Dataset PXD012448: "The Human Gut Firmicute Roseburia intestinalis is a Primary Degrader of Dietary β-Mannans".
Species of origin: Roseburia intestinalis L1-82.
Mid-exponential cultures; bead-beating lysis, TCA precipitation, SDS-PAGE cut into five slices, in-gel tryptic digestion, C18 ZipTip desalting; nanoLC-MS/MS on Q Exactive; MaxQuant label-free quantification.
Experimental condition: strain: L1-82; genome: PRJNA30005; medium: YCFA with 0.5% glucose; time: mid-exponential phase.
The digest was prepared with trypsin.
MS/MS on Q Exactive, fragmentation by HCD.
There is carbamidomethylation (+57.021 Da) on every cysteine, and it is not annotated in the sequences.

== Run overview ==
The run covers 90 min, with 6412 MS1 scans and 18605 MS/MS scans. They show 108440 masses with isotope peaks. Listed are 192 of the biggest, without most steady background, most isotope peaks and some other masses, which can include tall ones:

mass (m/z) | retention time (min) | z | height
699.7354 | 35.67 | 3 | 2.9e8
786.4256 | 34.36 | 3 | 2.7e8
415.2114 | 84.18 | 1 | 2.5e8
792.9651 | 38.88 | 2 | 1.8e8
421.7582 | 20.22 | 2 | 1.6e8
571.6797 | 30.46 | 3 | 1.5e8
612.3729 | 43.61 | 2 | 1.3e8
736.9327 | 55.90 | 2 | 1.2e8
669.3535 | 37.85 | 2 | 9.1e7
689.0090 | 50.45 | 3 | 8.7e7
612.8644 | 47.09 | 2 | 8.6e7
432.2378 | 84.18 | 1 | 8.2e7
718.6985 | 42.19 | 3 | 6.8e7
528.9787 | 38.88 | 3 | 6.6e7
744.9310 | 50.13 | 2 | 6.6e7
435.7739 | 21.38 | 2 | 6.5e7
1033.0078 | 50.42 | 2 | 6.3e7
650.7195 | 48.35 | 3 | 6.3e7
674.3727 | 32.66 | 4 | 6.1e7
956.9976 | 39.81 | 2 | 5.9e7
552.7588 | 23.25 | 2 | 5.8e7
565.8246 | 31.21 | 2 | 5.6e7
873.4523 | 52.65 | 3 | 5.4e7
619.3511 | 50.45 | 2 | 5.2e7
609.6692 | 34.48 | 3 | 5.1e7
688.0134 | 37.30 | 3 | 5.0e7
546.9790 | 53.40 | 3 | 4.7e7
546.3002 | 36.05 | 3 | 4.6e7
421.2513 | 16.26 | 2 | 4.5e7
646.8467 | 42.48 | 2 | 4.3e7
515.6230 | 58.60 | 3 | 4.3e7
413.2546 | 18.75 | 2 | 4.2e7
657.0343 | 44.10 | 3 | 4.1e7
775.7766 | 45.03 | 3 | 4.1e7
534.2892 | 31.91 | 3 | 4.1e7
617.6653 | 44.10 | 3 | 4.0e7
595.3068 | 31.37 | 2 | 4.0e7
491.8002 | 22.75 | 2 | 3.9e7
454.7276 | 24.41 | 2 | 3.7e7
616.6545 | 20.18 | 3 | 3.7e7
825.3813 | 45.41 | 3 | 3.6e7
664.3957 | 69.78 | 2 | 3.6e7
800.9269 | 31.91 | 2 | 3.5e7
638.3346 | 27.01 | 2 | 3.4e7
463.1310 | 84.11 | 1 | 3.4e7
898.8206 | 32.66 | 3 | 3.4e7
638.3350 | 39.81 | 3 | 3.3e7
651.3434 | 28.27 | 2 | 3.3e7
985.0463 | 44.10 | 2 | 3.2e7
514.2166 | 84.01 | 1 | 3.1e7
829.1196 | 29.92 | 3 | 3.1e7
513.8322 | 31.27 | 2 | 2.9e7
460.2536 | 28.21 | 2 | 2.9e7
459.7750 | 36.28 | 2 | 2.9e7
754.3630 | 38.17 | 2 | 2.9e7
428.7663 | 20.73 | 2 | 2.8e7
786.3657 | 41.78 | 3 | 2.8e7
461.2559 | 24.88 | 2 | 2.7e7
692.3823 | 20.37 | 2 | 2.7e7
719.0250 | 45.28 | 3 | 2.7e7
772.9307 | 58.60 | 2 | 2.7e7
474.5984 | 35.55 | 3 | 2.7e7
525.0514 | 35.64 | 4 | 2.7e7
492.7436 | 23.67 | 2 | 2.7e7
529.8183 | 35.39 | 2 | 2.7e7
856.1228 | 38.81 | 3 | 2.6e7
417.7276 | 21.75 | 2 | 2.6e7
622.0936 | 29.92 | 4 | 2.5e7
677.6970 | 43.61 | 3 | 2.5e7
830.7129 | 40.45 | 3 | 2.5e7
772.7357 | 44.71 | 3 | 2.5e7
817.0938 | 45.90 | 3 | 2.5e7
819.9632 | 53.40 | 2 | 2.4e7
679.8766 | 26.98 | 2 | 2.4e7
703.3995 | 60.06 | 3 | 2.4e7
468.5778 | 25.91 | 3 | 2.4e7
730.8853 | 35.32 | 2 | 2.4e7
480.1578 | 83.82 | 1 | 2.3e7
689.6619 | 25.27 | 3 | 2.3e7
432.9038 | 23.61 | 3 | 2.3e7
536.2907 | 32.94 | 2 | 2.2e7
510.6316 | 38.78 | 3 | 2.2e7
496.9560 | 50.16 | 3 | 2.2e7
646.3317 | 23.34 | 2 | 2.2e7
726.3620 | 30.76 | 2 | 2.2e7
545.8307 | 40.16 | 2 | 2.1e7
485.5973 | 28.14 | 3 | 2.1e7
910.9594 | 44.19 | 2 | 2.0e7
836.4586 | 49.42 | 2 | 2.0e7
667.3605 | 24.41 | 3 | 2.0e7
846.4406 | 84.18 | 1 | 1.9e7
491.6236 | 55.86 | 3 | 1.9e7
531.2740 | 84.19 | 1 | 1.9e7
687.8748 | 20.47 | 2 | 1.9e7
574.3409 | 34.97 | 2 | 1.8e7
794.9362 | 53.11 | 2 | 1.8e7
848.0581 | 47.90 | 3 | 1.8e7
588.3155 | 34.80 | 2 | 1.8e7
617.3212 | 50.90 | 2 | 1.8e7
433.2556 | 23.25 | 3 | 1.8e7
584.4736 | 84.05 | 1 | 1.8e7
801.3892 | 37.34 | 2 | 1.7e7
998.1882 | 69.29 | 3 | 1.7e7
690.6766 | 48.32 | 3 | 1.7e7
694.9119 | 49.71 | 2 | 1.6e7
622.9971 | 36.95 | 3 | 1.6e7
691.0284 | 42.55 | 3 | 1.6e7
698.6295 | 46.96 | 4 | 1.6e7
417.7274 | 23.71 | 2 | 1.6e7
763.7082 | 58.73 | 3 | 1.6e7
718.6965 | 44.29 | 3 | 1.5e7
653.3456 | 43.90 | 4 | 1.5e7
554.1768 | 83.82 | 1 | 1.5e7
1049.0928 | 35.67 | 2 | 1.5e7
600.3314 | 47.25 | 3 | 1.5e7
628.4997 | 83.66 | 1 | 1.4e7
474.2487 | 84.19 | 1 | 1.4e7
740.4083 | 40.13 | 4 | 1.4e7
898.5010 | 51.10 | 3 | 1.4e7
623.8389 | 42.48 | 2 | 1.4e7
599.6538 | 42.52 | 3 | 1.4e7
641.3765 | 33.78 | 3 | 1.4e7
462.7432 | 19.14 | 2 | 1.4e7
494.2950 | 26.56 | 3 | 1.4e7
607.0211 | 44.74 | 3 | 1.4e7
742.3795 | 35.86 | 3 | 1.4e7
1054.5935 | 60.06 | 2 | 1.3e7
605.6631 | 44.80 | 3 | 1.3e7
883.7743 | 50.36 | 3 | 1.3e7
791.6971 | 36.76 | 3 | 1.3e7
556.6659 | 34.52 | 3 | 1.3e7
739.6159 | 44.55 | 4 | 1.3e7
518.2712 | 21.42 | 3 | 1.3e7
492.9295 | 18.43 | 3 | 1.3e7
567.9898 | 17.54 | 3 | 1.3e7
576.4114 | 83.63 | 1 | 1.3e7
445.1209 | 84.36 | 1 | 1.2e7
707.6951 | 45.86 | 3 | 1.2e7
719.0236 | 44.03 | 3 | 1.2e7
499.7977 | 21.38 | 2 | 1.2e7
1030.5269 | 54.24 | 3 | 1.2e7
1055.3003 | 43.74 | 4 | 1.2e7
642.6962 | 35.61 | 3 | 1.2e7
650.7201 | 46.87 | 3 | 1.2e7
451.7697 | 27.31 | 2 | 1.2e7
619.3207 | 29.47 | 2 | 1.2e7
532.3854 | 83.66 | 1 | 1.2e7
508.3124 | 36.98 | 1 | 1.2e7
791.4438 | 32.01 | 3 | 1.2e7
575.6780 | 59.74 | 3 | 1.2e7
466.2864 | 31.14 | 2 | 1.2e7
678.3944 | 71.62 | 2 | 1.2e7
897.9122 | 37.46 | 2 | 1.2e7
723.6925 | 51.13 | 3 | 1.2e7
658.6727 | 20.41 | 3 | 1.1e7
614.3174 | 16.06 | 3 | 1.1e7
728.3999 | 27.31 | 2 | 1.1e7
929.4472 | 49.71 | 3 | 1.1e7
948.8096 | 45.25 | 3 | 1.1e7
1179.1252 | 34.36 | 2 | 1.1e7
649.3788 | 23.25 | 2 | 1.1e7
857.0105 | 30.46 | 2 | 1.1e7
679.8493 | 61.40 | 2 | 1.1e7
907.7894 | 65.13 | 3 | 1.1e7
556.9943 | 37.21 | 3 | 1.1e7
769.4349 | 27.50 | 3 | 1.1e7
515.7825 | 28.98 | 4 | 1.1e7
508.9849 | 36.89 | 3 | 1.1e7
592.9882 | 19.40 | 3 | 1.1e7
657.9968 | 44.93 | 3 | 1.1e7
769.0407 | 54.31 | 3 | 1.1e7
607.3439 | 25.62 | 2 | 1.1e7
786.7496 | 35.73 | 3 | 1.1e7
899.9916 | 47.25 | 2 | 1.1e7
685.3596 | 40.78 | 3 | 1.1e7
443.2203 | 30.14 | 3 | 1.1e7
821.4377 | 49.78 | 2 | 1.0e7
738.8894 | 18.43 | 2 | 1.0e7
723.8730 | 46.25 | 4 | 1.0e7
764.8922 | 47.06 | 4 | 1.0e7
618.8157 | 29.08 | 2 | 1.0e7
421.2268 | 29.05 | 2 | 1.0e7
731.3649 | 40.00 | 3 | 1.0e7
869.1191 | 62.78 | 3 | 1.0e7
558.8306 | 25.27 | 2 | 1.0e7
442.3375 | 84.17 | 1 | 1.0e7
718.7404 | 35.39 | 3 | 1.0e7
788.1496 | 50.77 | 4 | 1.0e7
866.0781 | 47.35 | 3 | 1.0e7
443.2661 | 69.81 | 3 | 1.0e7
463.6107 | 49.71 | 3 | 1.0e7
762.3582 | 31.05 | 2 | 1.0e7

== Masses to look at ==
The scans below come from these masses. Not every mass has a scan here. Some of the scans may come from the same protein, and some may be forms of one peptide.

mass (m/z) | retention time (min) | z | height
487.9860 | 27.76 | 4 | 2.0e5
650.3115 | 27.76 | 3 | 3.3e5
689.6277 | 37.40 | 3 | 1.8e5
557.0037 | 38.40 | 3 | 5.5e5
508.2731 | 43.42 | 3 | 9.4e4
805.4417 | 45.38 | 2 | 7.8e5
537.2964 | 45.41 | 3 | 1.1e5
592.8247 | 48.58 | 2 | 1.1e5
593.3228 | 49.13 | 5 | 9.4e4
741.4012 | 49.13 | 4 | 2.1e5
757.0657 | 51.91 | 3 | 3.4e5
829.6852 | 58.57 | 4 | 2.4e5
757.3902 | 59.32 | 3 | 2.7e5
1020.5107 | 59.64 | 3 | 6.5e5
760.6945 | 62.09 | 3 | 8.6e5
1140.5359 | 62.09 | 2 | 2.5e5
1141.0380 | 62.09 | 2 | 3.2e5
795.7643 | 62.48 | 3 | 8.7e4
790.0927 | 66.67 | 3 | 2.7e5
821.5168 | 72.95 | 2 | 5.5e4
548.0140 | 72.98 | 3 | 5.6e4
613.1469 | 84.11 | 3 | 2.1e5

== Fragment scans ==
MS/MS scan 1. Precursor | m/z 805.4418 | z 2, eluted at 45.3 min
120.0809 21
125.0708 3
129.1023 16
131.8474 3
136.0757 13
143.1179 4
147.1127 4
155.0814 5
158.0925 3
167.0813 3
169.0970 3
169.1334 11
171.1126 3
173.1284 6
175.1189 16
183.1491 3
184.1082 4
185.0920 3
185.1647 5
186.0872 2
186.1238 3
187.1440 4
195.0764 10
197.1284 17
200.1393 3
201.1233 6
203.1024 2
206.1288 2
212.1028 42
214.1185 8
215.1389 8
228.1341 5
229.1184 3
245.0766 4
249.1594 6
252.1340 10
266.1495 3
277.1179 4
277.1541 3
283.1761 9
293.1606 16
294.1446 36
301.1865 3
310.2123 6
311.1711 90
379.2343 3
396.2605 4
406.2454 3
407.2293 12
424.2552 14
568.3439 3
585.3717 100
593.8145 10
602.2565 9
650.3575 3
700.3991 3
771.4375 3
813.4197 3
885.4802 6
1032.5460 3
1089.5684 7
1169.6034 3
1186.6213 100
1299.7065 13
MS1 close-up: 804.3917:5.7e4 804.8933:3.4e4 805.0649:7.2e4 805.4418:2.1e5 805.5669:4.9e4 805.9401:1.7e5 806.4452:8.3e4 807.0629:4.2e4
Candidate peptides:
1. NPVLPGFNADPSIIR, 0.99
From: Beta-xylosidase (xynB_2, C7GHZ8)
Peak labels: 120.0809 Imm-F; 155.0814 PG internal; 158.0925 y1-17; 167.0813 PS-18 internal; 169.1334 PV-28 internal; 173.1284 SI-28 internal; 175.1189 y1; 184.1082 a2; 185.0920 PS internal; 186.0872 NA internal; 195.0764 b2-17; 197.1284 PV internal; 201.1233 SI internal; 212.1028 b2; 283.1761 a3; 293.1606 b3-18; 294.1446 b3-17; 310.2123 PVL internal; 311.1711 b3; 396.2605 a4; 406.2454 b4-18; 407.2293 b4-17; 424.2552 b4; 568.3439 y5-17; 585.3717 y5; 593.8145 y11^2; 602.2565 PGFNAD internal; 650.3575 y12^2; 700.3991 y6; 771.4375 y7; 885.4802 y8; 1032.5460 y9; 1089.5684 y10; 1169.6034 y11-17; 1186.6213 y11; 1299.7065 y12

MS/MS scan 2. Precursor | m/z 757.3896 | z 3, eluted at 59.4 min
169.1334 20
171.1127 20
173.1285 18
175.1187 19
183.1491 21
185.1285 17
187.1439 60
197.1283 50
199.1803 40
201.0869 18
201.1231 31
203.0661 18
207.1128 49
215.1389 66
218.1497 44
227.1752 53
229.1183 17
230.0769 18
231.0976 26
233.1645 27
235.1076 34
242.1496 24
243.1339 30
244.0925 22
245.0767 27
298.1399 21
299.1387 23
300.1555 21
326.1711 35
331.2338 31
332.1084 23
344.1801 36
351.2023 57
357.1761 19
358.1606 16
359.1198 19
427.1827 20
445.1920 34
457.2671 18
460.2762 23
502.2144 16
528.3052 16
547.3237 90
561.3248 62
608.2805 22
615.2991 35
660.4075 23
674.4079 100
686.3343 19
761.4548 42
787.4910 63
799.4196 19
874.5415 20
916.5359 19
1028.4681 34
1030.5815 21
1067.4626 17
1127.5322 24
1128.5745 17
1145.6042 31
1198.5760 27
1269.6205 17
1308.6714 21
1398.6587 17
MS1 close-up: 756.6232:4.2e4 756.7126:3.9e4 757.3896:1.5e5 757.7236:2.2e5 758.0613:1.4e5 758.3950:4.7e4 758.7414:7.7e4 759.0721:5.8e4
Candidate peptides:
1. LSDELGIAYYDNEIITEIAK, 0.99
From: Cytidylate kinase (ROSINTL182_06129, C7G8A5)
Peak labels: 173.1285 a2; 201.1231 b2; 218.1497 y2; 242.1496 GIA internal; 298.1399 b3-18; 300.1555 ELG internal; 326.1711 ITE-18 internal; 331.2338 y3; 332.1084 SDE internal; 344.1801 ITE internal; 357.1761 NEI internal; 358.1606 DEL internal; 359.1198 DNE internal; 427.1827 b4-18; 445.1920 b4; 457.2671 EIIT internal; 460.2762 y4; 561.3248 y5; 615.2991 b6; 674.4079 y6; 787.4910 y7; 799.4196 b8; 916.5359 y8; 1030.5815 y9; 1128.5745 y10-17; 1145.6042 y10; 1308.6714 y11
Probably mixed in: LFGESHIEDVAAELTLPVFGK, 3+, precursor 758.07. Ions: 351.2023 y3; 547.3237 y5; 660.4075 y6; 761.4548 y7; 874.5415 y8; 1028.4681 b9; 1127.5322 b10; 1198.5760 b11; 1398.6587 b13

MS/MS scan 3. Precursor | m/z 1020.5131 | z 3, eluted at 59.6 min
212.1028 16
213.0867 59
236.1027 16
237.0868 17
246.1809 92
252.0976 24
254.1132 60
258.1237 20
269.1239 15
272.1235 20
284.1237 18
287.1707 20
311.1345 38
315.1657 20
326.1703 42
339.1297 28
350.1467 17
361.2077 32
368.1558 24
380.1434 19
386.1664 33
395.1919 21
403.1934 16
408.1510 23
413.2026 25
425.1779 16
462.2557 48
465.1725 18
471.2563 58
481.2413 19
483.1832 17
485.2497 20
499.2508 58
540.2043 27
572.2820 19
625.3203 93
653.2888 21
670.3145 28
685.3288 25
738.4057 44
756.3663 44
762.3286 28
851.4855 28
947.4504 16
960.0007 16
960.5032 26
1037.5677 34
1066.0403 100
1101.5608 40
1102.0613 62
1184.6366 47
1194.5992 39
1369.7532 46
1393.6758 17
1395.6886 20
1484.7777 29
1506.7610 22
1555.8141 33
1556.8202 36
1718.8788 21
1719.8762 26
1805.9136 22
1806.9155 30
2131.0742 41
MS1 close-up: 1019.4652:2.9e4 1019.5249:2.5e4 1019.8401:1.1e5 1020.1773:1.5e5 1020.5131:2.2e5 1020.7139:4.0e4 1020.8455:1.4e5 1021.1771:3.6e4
Candidate peptides:
1. GNPSSGGIWAPDLSYADGKFWLIYTDVK at M+2, 0.98
From: Beta-xylosidase (xynB_2, C7GHZ8)
Peak labels: 212.1028 NP internal; 213.0867 PD internal; 246.1809 y2; 252.0976 b3-17; 254.1132 PSS-18 internal; 258.1237 WA internal; 269.1239 b3; 272.1235 PSS internal; 284.1237 APD internal; 315.1657 SGGI internal; 326.1703 PDL internal; 339.1297 b4-17; 361.2077 y3; 380.1434 YTD internal; 386.1664 NPSS internal; 413.2026 PDLS internal; 425.1779 b5-18; 462.2557 y4; 483.1832 b6-17; 499.2508 PSSGGI internal; 540.2043 b7-17; 625.3203 y5; 653.2888 b8-17; 670.3145 b8; 738.4057 y6; 851.4855 y7; 960.0007 y16^2; 960.5032 y16^2 M+1; 1037.5677 y8; 1066.0403 y18^2; 1101.5608 y19^2; 1102.0613 y19^2 M+1; 1184.6366 y9; 1194.5992 y20^2; 1369.7532 y11; 1484.7777 y12; 1555.8141 y13; 1556.8202 y13 M+1; 1718.8788 y14; 1719.8762 y14 M+1; 1805.9136 y15; 1806.9155 y15 M+1; 2131.0742 y18

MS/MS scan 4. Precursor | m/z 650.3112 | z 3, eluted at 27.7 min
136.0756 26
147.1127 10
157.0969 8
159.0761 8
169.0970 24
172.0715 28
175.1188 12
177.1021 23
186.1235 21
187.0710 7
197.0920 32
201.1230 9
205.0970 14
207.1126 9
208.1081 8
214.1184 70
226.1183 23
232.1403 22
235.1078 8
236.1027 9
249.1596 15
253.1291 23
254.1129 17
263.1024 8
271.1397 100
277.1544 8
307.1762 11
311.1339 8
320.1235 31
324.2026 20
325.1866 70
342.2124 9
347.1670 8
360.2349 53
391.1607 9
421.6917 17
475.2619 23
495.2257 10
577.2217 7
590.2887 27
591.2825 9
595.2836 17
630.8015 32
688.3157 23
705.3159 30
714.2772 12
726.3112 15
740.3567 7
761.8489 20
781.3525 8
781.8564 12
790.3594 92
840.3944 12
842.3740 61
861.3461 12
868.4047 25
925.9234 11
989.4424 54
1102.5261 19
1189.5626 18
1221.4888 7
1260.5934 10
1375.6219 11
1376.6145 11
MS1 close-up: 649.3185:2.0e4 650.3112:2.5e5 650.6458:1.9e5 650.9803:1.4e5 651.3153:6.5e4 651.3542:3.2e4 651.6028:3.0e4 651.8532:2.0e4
Candidate peptides:
1. VNGVGFDASLFHDDDGRK, 0.99
From: Beta-xylosidase (xynB_2, C7GHZ8)
Peak labels: 147.1127 y1; 157.0969 GV internal; 159.0761 AS internal; 172.0715 NG internal; 177.1021 GF-28 internal; 186.1235 a2; 187.0710 DA internal; 197.0920 b2-17; 201.1230 SL internal; 205.0970 GF internal; 214.1184 b2; 235.1078 FD-28 internal; 253.1291 b3-18; 254.1129 b3-17; 263.1024 FD internal; 271.1397 b3; 320.1235 GFD internal; 360.2349 y3; 391.1607 GFDA internal; 421.6917 y7^2; 475.2619 y4; 495.2257 y8^2; 590.2887 y5; 595.2836 y10^2; 630.8015 y11^2; 688.3157 y12^2; 705.3159 y6; 761.8489 y13^2; 781.3525 y14-18^2; 781.8564 y14-18^2 M+1; 790.3594 y14^2; 842.3740 y7; 868.4047 y16^2; 989.4424 y8; 1102.5261 y9; 1189.5626 y10; 1260.5934 y11; 1375.6219 y12; 1376.6145 y12 M+1

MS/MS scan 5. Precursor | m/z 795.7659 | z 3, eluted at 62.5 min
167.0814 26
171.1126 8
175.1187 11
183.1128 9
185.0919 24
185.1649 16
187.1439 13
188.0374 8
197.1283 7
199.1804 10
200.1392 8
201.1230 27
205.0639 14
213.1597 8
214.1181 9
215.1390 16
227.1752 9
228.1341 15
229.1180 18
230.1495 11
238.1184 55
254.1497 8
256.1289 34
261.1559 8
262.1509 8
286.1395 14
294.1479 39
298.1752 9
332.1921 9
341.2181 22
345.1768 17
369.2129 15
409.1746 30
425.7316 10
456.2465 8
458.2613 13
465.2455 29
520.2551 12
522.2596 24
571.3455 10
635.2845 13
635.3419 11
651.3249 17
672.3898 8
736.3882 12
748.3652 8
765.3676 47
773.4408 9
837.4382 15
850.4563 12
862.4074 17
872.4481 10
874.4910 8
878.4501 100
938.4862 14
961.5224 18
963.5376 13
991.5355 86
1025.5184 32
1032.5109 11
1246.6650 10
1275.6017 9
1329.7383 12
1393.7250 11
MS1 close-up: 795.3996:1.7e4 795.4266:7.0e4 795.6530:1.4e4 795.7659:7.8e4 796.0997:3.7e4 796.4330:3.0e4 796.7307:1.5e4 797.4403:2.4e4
Candidate peptides:
1. DLVHWNLLPSALSTTTLLDM[+15.9949]K at M+1, 0.90
From: Beta-xylosidase (xynB_2, C7GHZ8)
Peak labels: 167.0814 PS-18 internal; 185.0919 PS internal; 185.1649 LV-28 internal; 187.1439 TL-28 internal; 197.1283 TL-18 internal; 199.1804 LL-28 internal; 200.1392 NL-28 internal; 201.1230 a2; 213.1597 LV internal; 215.1390 TL internal; 227.1752 LL internal; 228.1341 NL internal; 229.1180 b2; 230.1495 y2-64; 238.1184 PSA-18 internal; 256.1289 PSA internal; 294.1479 y2; 298.1752 LPS internal; 341.2181 NLL internal; 345.1768 y3-64; 369.2129 LPSA internal; 409.1746 y3; 456.2465 PSALS internal; 458.2613 y4-64; 465.2455 b4; 522.2596 y4; 571.3455 y5-64; 635.3419 y5; 651.3249 b5; 672.3898 y6-64; 736.3882 y6; 765.3676 b6; 773.4408 y7-64; 837.4382 y7; 850.4563 a7; 874.4910 y8-64; 878.4501 b7; 938.4862 y8; 961.5224 y9-64; 963.5376 a8; 991.5355 b8; 1025.5184 y9; 1246.6650 b11; 1393.7250 y13

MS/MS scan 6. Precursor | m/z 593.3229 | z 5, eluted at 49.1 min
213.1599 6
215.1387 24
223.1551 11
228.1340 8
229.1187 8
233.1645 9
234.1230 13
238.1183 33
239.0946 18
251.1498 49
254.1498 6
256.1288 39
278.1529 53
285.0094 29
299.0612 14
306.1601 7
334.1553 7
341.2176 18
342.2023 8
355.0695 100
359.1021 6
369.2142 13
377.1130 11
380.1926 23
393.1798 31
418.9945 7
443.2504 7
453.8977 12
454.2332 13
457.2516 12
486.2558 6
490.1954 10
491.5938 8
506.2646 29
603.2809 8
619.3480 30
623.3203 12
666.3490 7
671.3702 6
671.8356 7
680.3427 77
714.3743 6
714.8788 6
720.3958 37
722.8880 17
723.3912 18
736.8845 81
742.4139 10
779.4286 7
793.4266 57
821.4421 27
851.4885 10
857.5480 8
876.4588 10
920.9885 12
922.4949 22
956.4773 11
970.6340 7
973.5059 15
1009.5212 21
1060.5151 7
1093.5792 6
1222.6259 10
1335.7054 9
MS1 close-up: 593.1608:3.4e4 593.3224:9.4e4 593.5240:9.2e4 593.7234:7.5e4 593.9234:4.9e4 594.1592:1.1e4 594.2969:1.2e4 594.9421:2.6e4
Candidate peptides:
1. LHESKDLVHWNLLPSALSTTTLLDMK, 0.99
From: Beta-xylosidase (xynB_2, C7GHZ8)
Peak labels: 213.1599 LV internal; 215.1387 TL internal; 223.1551 a2; 228.1340 NL internal; 229.1187 DL internal; 238.1183 PSA-18 internal; 251.1498 b2; 256.1288 PSA internal; 278.1529 y2; 341.2176 NLL internal; 342.2023 LLD internal; 369.2142 LPSA internal; 380.1926 b3; 393.1798 y3; 443.2504 TLLD internal; 453.8977 b11^3; 454.2332 b11^3 M+1; 491.5938 b12^3; 506.2646 y4; 619.3480 y5; 623.3203 b10^2; 671.8356 b11-17^2; 680.3427 b11^2; 720.3958 y6; 736.8845 b12^2; 793.4266 b13^2; 821.4421 y7; 876.4588 b15-18^2; 920.9885 b16^2; 922.4949 b8; 1009.5212 y9

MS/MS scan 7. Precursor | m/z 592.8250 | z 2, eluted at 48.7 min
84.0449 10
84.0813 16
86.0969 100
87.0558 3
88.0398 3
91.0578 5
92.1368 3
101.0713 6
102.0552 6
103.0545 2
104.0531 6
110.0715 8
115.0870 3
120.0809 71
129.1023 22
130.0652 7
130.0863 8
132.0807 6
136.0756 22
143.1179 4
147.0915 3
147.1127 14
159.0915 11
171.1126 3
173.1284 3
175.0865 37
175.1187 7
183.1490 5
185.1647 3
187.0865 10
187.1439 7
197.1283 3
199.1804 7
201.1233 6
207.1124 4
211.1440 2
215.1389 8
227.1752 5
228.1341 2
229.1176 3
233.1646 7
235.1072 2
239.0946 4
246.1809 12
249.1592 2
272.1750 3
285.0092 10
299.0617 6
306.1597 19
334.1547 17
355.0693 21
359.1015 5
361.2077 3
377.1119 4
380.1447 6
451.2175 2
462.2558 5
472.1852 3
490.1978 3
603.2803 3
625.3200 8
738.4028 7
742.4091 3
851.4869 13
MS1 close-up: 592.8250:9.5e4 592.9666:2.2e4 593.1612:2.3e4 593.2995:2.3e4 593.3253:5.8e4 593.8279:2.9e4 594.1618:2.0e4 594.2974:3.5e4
Candidate peptides:
1. FWLIYTDVK, 0.99
From: Beta-xylosidase (xynB_2, C7GHZ8)
Peak labels: 84.0813 Imm-K-17; 86.0969 Imm-L/I; 88.0398 Imm-D; 120.0809 Imm-F; 129.1023 y1-18; 130.0863 y1-17; 136.0756 Imm-Y; 147.1127 y1; 159.0915 Imm-W; 199.1804 LI-28 internal; 227.1752 LI internal; 246.1809 y2; 306.1597 a2; 334.1547 b2; 361.2077 y3; 380.1447 YTD internal; 462.2558 y4; 625.3200 y5; 738.4028 y6; 851.4869 y7

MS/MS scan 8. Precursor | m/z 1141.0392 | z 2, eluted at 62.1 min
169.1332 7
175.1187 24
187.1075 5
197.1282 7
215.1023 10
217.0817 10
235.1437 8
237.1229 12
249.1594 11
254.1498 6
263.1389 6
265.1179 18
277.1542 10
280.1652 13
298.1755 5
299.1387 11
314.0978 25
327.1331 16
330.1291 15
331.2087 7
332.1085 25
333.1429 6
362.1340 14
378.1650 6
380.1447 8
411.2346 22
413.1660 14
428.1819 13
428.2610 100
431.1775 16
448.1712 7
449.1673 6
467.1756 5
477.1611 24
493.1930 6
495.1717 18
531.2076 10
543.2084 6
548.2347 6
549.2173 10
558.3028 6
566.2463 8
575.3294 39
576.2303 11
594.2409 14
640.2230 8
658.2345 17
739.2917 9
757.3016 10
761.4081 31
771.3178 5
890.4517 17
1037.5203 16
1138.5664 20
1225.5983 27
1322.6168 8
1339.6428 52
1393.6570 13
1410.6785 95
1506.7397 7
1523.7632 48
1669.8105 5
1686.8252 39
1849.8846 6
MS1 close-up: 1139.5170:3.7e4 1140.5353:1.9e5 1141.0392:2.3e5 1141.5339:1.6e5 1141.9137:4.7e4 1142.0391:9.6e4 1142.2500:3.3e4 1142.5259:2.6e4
Candidate peptides:
1. VDDTYYIANSTFEWFPGVR at M+1, 0.99
From: Beta-xylosidase (xynB_2, C7GHZ8)
Peak labels: 175.1187 y1; 187.1075 a2; 215.1023 b2; 217.0817 DT internal; 237.1229 TY-28 internal; 249.1594 YI-28 internal; 254.1498 PGV internal; 265.1179 TY internal; 277.1542 YI internal; 299.1387 YY-28 internal; 314.0978 DDT-18 internal; 327.1331 YY internal; 330.1291 b3; 331.2087 y3; 332.1085 DDT internal; 362.1340 DTY-18 internal; 378.1650 TFE internal; 380.1447 DTY internal; 411.2346 y4-17; 413.1660 b4-18; 428.1819 TYY internal; 428.2610 y4; 431.1775 b4; 495.1717 DDTY internal; 543.2084 DTYY internal; 558.3028 y5-17; 566.2463 a5; 575.3294 y5; 576.2303 b5-18; 594.2409 b5; 739.2917 b6-18; 757.3016 b6; 761.4081 y6; 890.4517 y7; 1037.5203 y8; 1138.5664 y9; 1225.5983 y10; 1322.6168 y11-17; 1339.6428 y11; 1393.6570 y12-17; 1410.6785 y12; 1506.7397 y13-17; 1523.7632 y13; 1669.8105 y14-17; 1686.8252 y14; 1849.8846 y15

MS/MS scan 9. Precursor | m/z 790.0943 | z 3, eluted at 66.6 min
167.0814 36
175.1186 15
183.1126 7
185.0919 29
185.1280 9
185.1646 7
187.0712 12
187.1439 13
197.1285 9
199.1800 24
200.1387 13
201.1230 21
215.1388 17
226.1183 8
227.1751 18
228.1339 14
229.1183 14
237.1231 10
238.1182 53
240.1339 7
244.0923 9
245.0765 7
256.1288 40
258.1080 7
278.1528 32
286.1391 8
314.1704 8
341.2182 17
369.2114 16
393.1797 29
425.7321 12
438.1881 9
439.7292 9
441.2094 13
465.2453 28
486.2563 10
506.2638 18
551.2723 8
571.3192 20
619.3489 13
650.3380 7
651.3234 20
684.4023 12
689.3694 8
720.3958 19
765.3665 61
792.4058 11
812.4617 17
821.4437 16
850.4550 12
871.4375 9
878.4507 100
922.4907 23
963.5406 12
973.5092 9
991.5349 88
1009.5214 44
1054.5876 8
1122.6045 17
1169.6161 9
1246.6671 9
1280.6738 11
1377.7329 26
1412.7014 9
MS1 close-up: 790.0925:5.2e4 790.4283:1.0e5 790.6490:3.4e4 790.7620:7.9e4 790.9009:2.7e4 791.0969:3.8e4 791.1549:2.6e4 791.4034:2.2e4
Compared with scan 6, this peptide measures about 594.32 Da lighter. Recurring here: scan 6's y2, y3, y4, y5, y6, y7 and y9. Shifted by that mass, divided by the ion's charge: scan 6's b12^2 to 439.7292 (b7^2 here).
Candidate peptides:
1. DLVHWNLLPSALSTTTLLDMK, 0.99
From: Beta-xylosidase (xynB_2, C7GHZ8)
Peak labels: 167.0814 PS-18 internal; 185.0919 PS internal; 185.1280 AL internal; 187.1439 TL-28 internal; 197.1285 TL-18 internal; 199.1800 LL-28 internal; 200.1387 NL-28 internal; 201.1230 a2; 215.1388 TL internal; 227.1751 LL internal; 228.1339 NL internal; 229.1183 b2; 238.1182 PSA-18 internal; 256.1288 PSA internal; 278.1528 y2; 341.2182 NLL internal; 369.2114 LPSA internal; 393.1797 y3; 438.1881 HWN internal; 439.7292 b7^2; 465.2453 b4; 506.2638 y4; 551.2723 HWNL internal; 619.3489 y5; 651.3234 b5; 689.3694 y13^2; 720.3958 y6; 765.3665 b6; 821.4437 y7; 850.4550 a7; 878.4507 b7; 922.4907 y8; 963.5406 a8; 991.5349 b8; 1009.5214 y9; 1122.6045 y10; 1246.6671 b11; 1280.6738 y12; 1377.7329 y13

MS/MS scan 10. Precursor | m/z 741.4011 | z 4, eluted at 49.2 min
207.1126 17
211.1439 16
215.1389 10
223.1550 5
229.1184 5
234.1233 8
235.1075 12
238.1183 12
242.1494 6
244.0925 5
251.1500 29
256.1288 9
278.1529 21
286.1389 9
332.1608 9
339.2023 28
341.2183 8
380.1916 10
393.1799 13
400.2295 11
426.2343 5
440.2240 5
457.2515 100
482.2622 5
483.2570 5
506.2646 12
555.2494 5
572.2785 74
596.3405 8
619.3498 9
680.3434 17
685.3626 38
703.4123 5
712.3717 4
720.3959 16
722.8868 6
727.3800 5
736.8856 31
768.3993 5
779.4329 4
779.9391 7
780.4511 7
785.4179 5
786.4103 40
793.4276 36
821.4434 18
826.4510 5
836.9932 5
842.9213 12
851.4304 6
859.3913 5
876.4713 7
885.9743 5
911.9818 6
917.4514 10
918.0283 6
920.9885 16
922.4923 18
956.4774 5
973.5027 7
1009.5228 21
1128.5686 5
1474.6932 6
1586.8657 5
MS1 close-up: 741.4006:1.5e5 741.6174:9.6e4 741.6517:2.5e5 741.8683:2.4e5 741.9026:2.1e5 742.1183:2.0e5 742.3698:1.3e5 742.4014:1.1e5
Same neutral mass as scan 6, at another charge and at about the same time. Shared peaks include scan 6's b16^2, y2, y3, y4, y5, y6, y7 and y9.
Candidate peptides:
1. LHESKDLVHWNLLPSALSTTTLLDMK, 0.99
From: Beta-xylosidase (xynB_2, C7GHZ8)
Peak labels: 223.1550 a2; 238.1183 PSA-18 internal; 251.1500 b2; 256.1288 PSA internal; 278.1529 y2; 341.2183 NLL internal; 380.1916 b3; 393.1799 y3; 506.2646 y4; 619.3498 y5; 680.3434 b11^2; 720.3959 y6; 736.8856 b12^2; 793.4276 b13^2; 821.4434 y7; 876.4713 b15-18^2; 911.9818 b16-18^2; 920.9885 b16^2; 922.4923 b8; 1009.5228 y9; 1586.8657 y15-17
Probably mixed in: YAPIQSGIMVTIHAYTGDQMTLDGPQR, 4+, precursor 741.62. Ions: 235.1075 b2; 332.1608 b3; 400.2295 y3; 457.2515 y4; 572.2785 y5; 685.3626 y6; 786.4103 y7; 917.4514 y8

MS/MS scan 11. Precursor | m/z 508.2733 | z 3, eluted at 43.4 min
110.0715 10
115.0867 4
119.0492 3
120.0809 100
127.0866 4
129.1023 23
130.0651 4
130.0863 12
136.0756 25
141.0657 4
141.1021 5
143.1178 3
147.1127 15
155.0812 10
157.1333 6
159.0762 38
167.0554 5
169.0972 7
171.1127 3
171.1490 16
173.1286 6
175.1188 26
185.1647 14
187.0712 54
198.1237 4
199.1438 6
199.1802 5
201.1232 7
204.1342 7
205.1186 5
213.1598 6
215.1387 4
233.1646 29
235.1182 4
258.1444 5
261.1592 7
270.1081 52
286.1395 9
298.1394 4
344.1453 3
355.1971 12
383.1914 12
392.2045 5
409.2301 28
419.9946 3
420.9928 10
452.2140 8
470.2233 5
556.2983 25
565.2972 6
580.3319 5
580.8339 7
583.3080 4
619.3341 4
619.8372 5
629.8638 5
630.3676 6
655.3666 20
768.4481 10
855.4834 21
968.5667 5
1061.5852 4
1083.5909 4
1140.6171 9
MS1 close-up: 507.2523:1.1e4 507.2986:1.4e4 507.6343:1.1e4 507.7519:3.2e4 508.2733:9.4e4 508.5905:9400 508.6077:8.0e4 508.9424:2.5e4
Candidate peptides:
1. DAVPGDLSLVFPHR, 0.99
From: Ferredoxin--NADP reductase (RIL182_02955, C7GAA6)
Peak labels: 110.0715 Imm-H; 120.0809 Imm-F; 127.0866 PG-28 internal; 143.1178 AV-28 internal; 155.0812 PG internal; 159.0762 a2; 171.1127 AV internal; 173.1286 LS-28 internal; 175.1188 y1; 185.1647 LV-28 internal; 187.0712 b2; 201.1232 LS internal; 205.1186 y3^2; 213.1598 LV internal; 235.1182 PH internal; 258.1444 a3; 270.1081 PGD internal; 286.1395 b3; 355.1971 a4; 383.1914 b4; 392.2045 y3-17; 409.2301 y3; 470.2233 PGDLS internal; 556.2983 y4; 583.3080 PGDLSL internal; 619.3341 y11^2; 619.8372 y11^2 M+1; 655.3666 y5; 768.4481 y6; 855.4834 y7; 968.5667 y8; 1083.5909 y9; 1140.6171 y10

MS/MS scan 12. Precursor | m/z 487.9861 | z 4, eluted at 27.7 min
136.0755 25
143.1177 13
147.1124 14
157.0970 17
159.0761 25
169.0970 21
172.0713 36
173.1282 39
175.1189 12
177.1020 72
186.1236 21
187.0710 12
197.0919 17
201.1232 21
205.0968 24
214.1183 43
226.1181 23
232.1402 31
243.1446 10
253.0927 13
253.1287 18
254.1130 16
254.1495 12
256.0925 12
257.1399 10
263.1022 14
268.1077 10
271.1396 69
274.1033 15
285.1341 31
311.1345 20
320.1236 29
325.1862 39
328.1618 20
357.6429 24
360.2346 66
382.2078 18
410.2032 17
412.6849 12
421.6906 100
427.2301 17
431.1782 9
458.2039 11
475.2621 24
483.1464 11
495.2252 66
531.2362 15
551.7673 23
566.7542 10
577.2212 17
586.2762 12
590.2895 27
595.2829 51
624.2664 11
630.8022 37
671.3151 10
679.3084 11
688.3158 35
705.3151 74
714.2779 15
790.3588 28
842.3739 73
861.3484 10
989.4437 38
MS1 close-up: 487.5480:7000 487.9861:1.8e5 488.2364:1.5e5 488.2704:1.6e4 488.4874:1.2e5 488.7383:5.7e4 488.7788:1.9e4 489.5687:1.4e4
The same neutral mass as scan 4, in a different charge state and at about the same time. Shared peaks include scan 4's y7, y7^2, y8, y8^2, y10^2, y11^2, y12^2 and y14^2.
Candidate peptides:
1. VNGVGFDASLFHDDDGRK, 0.99
From: Beta-xylosidase (xynB_2, C7GHZ8)
Peak labels: 147.1124 y1; 157.0970 GV internal; 159.0761 AS internal; 172.0713 NG internal; 173.1282 SL-28 internal; 177.1020 GF-28 internal; 186.1236 a2; 187.0710 DA internal; 197.0919 b2-17; 201.1232 SL internal; 205.0968 GF internal; 214.1183 b2; 243.1446 a3; 253.0927 HD internal; 253.1287 b3-18; 254.1130 b3-17; 256.0925 DAS-18 internal; 257.1399 FH-28 internal; 263.1022 FD internal; 271.1396 b3; 274.1033 DAS internal; 285.1341 FH internal; 320.1236 GFD internal; 328.1618 NGVG internal; 360.2346 y3; 410.2032 b5-17; 412.6849 y7-18^2; 421.6906 y7^2; 427.2301 b5; 475.2621 y4; 483.1464 HDDD internal; 495.2252 y8^2; 551.7673 y9^2; 586.2762 y10-18^2; 590.2895 y5; 595.2829 y10^2; 630.8022 y11^2; 671.3151 b7-18; 679.3084 y12-18^2; 688.3158 y12^2; 705.3151 y6; 790.3588 y14^2; 842.3739 y7; 989.4437 y8

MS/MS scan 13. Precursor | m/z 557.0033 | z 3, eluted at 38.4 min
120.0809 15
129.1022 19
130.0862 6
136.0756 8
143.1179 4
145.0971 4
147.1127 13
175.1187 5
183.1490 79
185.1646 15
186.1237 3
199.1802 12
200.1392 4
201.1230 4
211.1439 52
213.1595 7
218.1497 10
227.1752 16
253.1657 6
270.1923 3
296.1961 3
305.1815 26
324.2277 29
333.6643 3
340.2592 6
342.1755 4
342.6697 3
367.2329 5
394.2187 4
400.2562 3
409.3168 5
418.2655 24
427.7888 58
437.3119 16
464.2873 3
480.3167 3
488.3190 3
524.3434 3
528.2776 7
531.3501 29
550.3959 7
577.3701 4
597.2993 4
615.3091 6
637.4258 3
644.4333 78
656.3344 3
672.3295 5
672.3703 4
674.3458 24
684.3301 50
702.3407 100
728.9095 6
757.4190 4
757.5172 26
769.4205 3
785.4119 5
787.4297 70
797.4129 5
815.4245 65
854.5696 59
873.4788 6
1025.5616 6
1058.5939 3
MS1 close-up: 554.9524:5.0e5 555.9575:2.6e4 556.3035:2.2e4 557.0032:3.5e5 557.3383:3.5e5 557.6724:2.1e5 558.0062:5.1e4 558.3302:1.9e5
Candidate peptides:
1. IREESSIPIIILSAK, 0.99
From: Stage 0 sporulation protein A homolog (ROSINTL182_05262, C7G5V3)
Peak labels: 129.1022 y1-18; 130.0862 y1-17; 147.1127 y1; 183.1490 IP-28 internal; 199.1802 II-28 internal; 200.1392 y2-18; 201.1230 y2-17; 211.1439 IP internal; 218.1497 y2; 227.1752 II internal; 253.1657 b2-17; 270.1923 b2; 305.1815 y3; 324.2277 IPI internal; 340.2592 III internal; 342.6697 b6-18^2; 400.2562 y4-18; 418.2655 y4; 427.7888 y8^2; 437.3119 IPII internal; 528.2776 b4; 531.3501 y5; 550.3959 PIIIL internal; 597.2993 b5-18; 615.3091 b5; 637.4258 PIIILS internal; 644.4333 y6; 674.3458 a6; 684.3301 b6-18; 702.3407 b6; 757.5172 y7; 787.4297 a7; 797.4129 b7-18; 815.4245 b7; 854.5696 y8; 1025.5616 b9

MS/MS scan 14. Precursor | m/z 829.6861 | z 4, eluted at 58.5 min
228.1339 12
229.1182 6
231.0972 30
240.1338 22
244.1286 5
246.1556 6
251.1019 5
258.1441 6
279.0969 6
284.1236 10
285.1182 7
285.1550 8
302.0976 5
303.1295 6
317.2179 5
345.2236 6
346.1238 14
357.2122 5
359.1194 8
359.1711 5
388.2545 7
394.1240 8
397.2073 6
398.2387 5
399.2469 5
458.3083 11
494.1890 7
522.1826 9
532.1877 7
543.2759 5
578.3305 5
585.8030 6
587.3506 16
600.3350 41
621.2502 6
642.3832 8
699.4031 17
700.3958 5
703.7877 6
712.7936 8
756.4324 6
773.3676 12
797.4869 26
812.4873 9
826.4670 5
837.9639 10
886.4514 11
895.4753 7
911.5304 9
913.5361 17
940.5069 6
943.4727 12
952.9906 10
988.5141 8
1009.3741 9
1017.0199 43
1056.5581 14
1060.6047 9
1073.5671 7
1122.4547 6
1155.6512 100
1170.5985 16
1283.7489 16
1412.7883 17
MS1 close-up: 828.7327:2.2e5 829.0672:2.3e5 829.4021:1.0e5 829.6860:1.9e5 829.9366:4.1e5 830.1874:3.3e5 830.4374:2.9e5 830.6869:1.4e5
Candidate peptides:
1. TEDADKILGLNIGADDYVEKPFNPLELVAR, 0.99
From: Stage 0 sporulation protein A homolog (ROSINTL182_05262, C7G5V3)
Peak labels: 228.1339 LN internal; 229.1182 VE internal; 231.0972 b2; 240.1338 EK-18 internal; 244.1286 DK internal; 246.1556 y2; 251.1019 DY-28 internal; 258.1441 EK internal; 279.0969 DY internal; 285.1550 GLN internal; 302.0976 DAD internal; 345.2236 y3; 346.1238 b3; 357.2122 DKI internal; 359.1194 GADD internal; 359.1711 PFN internal; 394.1240 DDY internal; 398.2387 LGLN internal; 399.2469 y7^2; 458.3083 y4; 532.1877 b5; 578.3305 y10^2; 585.8030 b11^2; 587.3506 y5; 642.3832 y11^2; 756.4324 y13^2; 773.3676 b7; 797.4869 y7; 837.9639 y14^2; 886.4514 b8; 895.4753 y15^2; 911.5304 y8; 943.4727 b9; 952.9906 y16^2; 988.5141 y17^2; 1017.0199 y18^2; 1056.5581 b10; 1073.5671 y19^2; 1155.6512 y10; 1170.5985 b11; 1283.7489 y11; 1412.7883 y12
Probably mixed in: MPFM[+15.9949]DAQDGISNTFTIVPDALGK, 3+, precursor 828.73. Ions: 317.2179 y3; 388.2545 y4; 600.3350 y6; 699.4031 y7; 812.4873 y8; 913.5361 y9; 1009.3741 b9; 1060.6047 y10; 1122.4547 b10

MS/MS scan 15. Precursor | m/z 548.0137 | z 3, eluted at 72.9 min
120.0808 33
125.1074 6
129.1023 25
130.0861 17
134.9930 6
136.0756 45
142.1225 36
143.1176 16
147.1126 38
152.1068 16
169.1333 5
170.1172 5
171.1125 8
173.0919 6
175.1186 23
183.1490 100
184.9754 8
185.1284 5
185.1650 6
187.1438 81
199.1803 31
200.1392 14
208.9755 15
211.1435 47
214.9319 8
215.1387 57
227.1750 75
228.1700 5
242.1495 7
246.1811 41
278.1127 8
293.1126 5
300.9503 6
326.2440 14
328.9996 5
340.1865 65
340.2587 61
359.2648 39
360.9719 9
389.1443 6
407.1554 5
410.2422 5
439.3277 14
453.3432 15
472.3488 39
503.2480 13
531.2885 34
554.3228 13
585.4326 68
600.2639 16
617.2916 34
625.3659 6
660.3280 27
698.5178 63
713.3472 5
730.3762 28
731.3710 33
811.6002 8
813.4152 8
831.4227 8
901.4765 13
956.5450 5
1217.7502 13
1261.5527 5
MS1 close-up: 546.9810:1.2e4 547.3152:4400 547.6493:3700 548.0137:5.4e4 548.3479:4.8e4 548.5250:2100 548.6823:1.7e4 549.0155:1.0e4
Candidate peptides:
1. LTPIEYNILLLLVK, 0.99
From: Stage 0 sporulation protein A homolog (ROSINTL182_05262, C7G5V3)
Peak labels: 129.1023 y1-18; 130.0861 y1-17; 136.0756 Imm-Y; 147.1126 y1; 187.1438 a2; 215.1387 b2; 228.1700 y2-18; 246.1811 y2; 326.2440 LLV internal; 340.1865 PIE internal; 340.2587 ILL internal; 359.2648 y3; 389.1443 EYN-18 internal; 407.1554 EYN internal; 439.3277 LLLV internal; 453.3432 ILLL internal; 472.3488 y4; 503.2480 PIEY internal; 554.3228 b5; 585.4326 y5; 617.2916 PIEYN internal; 698.5178 y6; 730.3762 PIEYNI internal; 811.6002 y7; 813.4152 b7-18; 831.4227 b7; 1217.7502 y10

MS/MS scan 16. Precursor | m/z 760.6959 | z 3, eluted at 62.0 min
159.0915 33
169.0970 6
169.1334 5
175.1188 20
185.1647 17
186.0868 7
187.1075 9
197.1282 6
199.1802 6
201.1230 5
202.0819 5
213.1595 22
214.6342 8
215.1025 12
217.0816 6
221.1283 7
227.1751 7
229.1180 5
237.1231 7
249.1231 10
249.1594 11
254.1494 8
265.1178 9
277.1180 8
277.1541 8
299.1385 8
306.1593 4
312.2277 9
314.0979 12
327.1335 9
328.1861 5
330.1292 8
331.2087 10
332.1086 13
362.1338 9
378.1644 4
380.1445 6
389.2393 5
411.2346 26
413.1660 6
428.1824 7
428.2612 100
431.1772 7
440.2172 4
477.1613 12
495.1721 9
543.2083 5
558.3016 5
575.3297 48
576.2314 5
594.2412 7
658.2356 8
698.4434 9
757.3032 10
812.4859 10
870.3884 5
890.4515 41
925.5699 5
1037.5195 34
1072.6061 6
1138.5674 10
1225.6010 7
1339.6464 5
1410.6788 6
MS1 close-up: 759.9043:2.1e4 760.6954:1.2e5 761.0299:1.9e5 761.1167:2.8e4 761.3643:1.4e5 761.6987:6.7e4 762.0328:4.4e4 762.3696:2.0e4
Candidate peptides:
1. VDDTYYIANSTFEWFPGVR, 0.99
From: Beta-xylosidase (xynB_2, C7GHZ8)
Peak labels: 159.0915 Imm-W; 175.1188 y1; 186.0868 AN internal; 187.1075 a2; 202.0819 NS internal; 214.6342 y4^2; 215.1025 b2; 217.0816 DT internal; 221.1283 TF-28 internal; 237.1231 TY-28 internal; 249.1231 TF internal; 249.1594 YI-28 internal; 254.1494 PGV internal; 265.1178 TY internal; 277.1180 FE internal; 277.1541 YI internal; 299.1385 YY-28 internal; 314.0979 DDT-18 internal; 327.1335 YY internal; 330.1292 b3; 331.2087 y3; 332.1086 DDT internal; 362.1338 DTY-18 internal; 378.1644 TFE internal; 380.1445 DTY internal; 411.2346 y4-17; 413.1660 b4-18; 428.1824 TYY internal; 428.2612 y4; 431.1772 b4; 440.2172 YYI internal; 495.1721 DDTY internal; 543.2083 DTYY internal; 558.3016 y5-17; 575.3297 y5; 576.2314 b5-18; 594.2412 b5; 757.3032 b6; 870.3884 b7; 890.4515 y7; 1037.5195 y8; 1138.5674 y9; 1225.6010 y10; 1339.6464 y11; 1410.6788 y12

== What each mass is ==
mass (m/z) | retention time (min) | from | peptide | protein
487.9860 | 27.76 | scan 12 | VNGVGFDASLFHDDDGRK | Beta-xylosidase (C7GHZ8)
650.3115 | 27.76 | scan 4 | VNGVGFDASLFHDDDGRK | Beta-xylosidase (C7GHZ8)
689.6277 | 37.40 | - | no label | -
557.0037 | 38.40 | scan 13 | IREESSIPIIILSAK | Stage 0 sporulation protein A homolog (C7G5V3)
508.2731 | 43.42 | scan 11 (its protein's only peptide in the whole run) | DAVPGDLSLVFPHR | Ferredoxin--NADP reductase (C7GAA6) (rests on one peptide)
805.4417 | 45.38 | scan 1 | NPVLPGFNADPSIIR | Beta-xylosidase (C7GHZ8)
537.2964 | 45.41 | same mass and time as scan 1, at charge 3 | NPVLPGFNADPSIIR | Beta-xylosidase (C7GHZ8)
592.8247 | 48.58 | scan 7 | FWLIYTDVK | Beta-xylosidase (C7GHZ8)
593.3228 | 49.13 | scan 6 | LHESKDLVHWNLLPSALSTTTLLDMK | Beta-xylosidase (C7GHZ8)
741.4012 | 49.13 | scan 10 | LHESKDLVHWNLLPSALSTTTLLDMK | Beta-xylosidase (C7GHZ8)
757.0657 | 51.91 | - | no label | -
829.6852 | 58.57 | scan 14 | TEDADKILGLNIGADDYVEKPFNPLELVAR | Stage 0 sporulation protein A homolog (C7G5V3)
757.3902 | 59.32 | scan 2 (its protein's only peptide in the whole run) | LSDELGIAYYDNEIITEIAK | Cytidylate kinase (C7G8A5) (rests on one peptide)
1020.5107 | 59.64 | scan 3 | GNPSSGGIWAPDLSYADGKFWLIYTDVK at M+2 | Beta-xylosidase (C7GHZ8)
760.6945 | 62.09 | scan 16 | VDDTYYIANSTFEWFPGVR | Beta-xylosidase (C7GHZ8)
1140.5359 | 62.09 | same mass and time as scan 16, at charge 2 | VDDTYYIANSTFEWFPGVR | Beta-xylosidase (C7GHZ8)
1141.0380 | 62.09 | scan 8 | VDDTYYIANSTFEWFPGVR at M+1 | Beta-xylosidase (C7GHZ8)
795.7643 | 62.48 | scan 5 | DLVHWNLLPSALSTTTLLDM[+15.9949]K at M+1 | Beta-xylosidase (C7GHZ8)
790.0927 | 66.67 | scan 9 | DLVHWNLLPSALSTTTLLDMK | Beta-xylosidase (C7GHZ8)
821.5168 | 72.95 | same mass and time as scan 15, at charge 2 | LTPIEYNILLLLVK | Stage 0 sporulation protein A homolog (C7G5V3)
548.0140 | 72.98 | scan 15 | LTPIEYNILLLLVK | Stage 0 sporulation protein A homolog (C7G5V3)
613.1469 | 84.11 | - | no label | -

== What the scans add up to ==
- Scans 1, 3, 4, 5, 6, 7, 8, 9, 10, 12 and 16: 7 peptides of Beta-xylosidase (xynB_2, C7GHZ8). These scans cover residues 6-93 and 122-139 of its 540 residues.
- Scans 13, 14 and 15: 3 peptides of Stage 0 sporulation protein A homolog (ROSINTL182_05262, C7G5V3). These scans cover residues 71-115 and 160-173 of its 234 residues.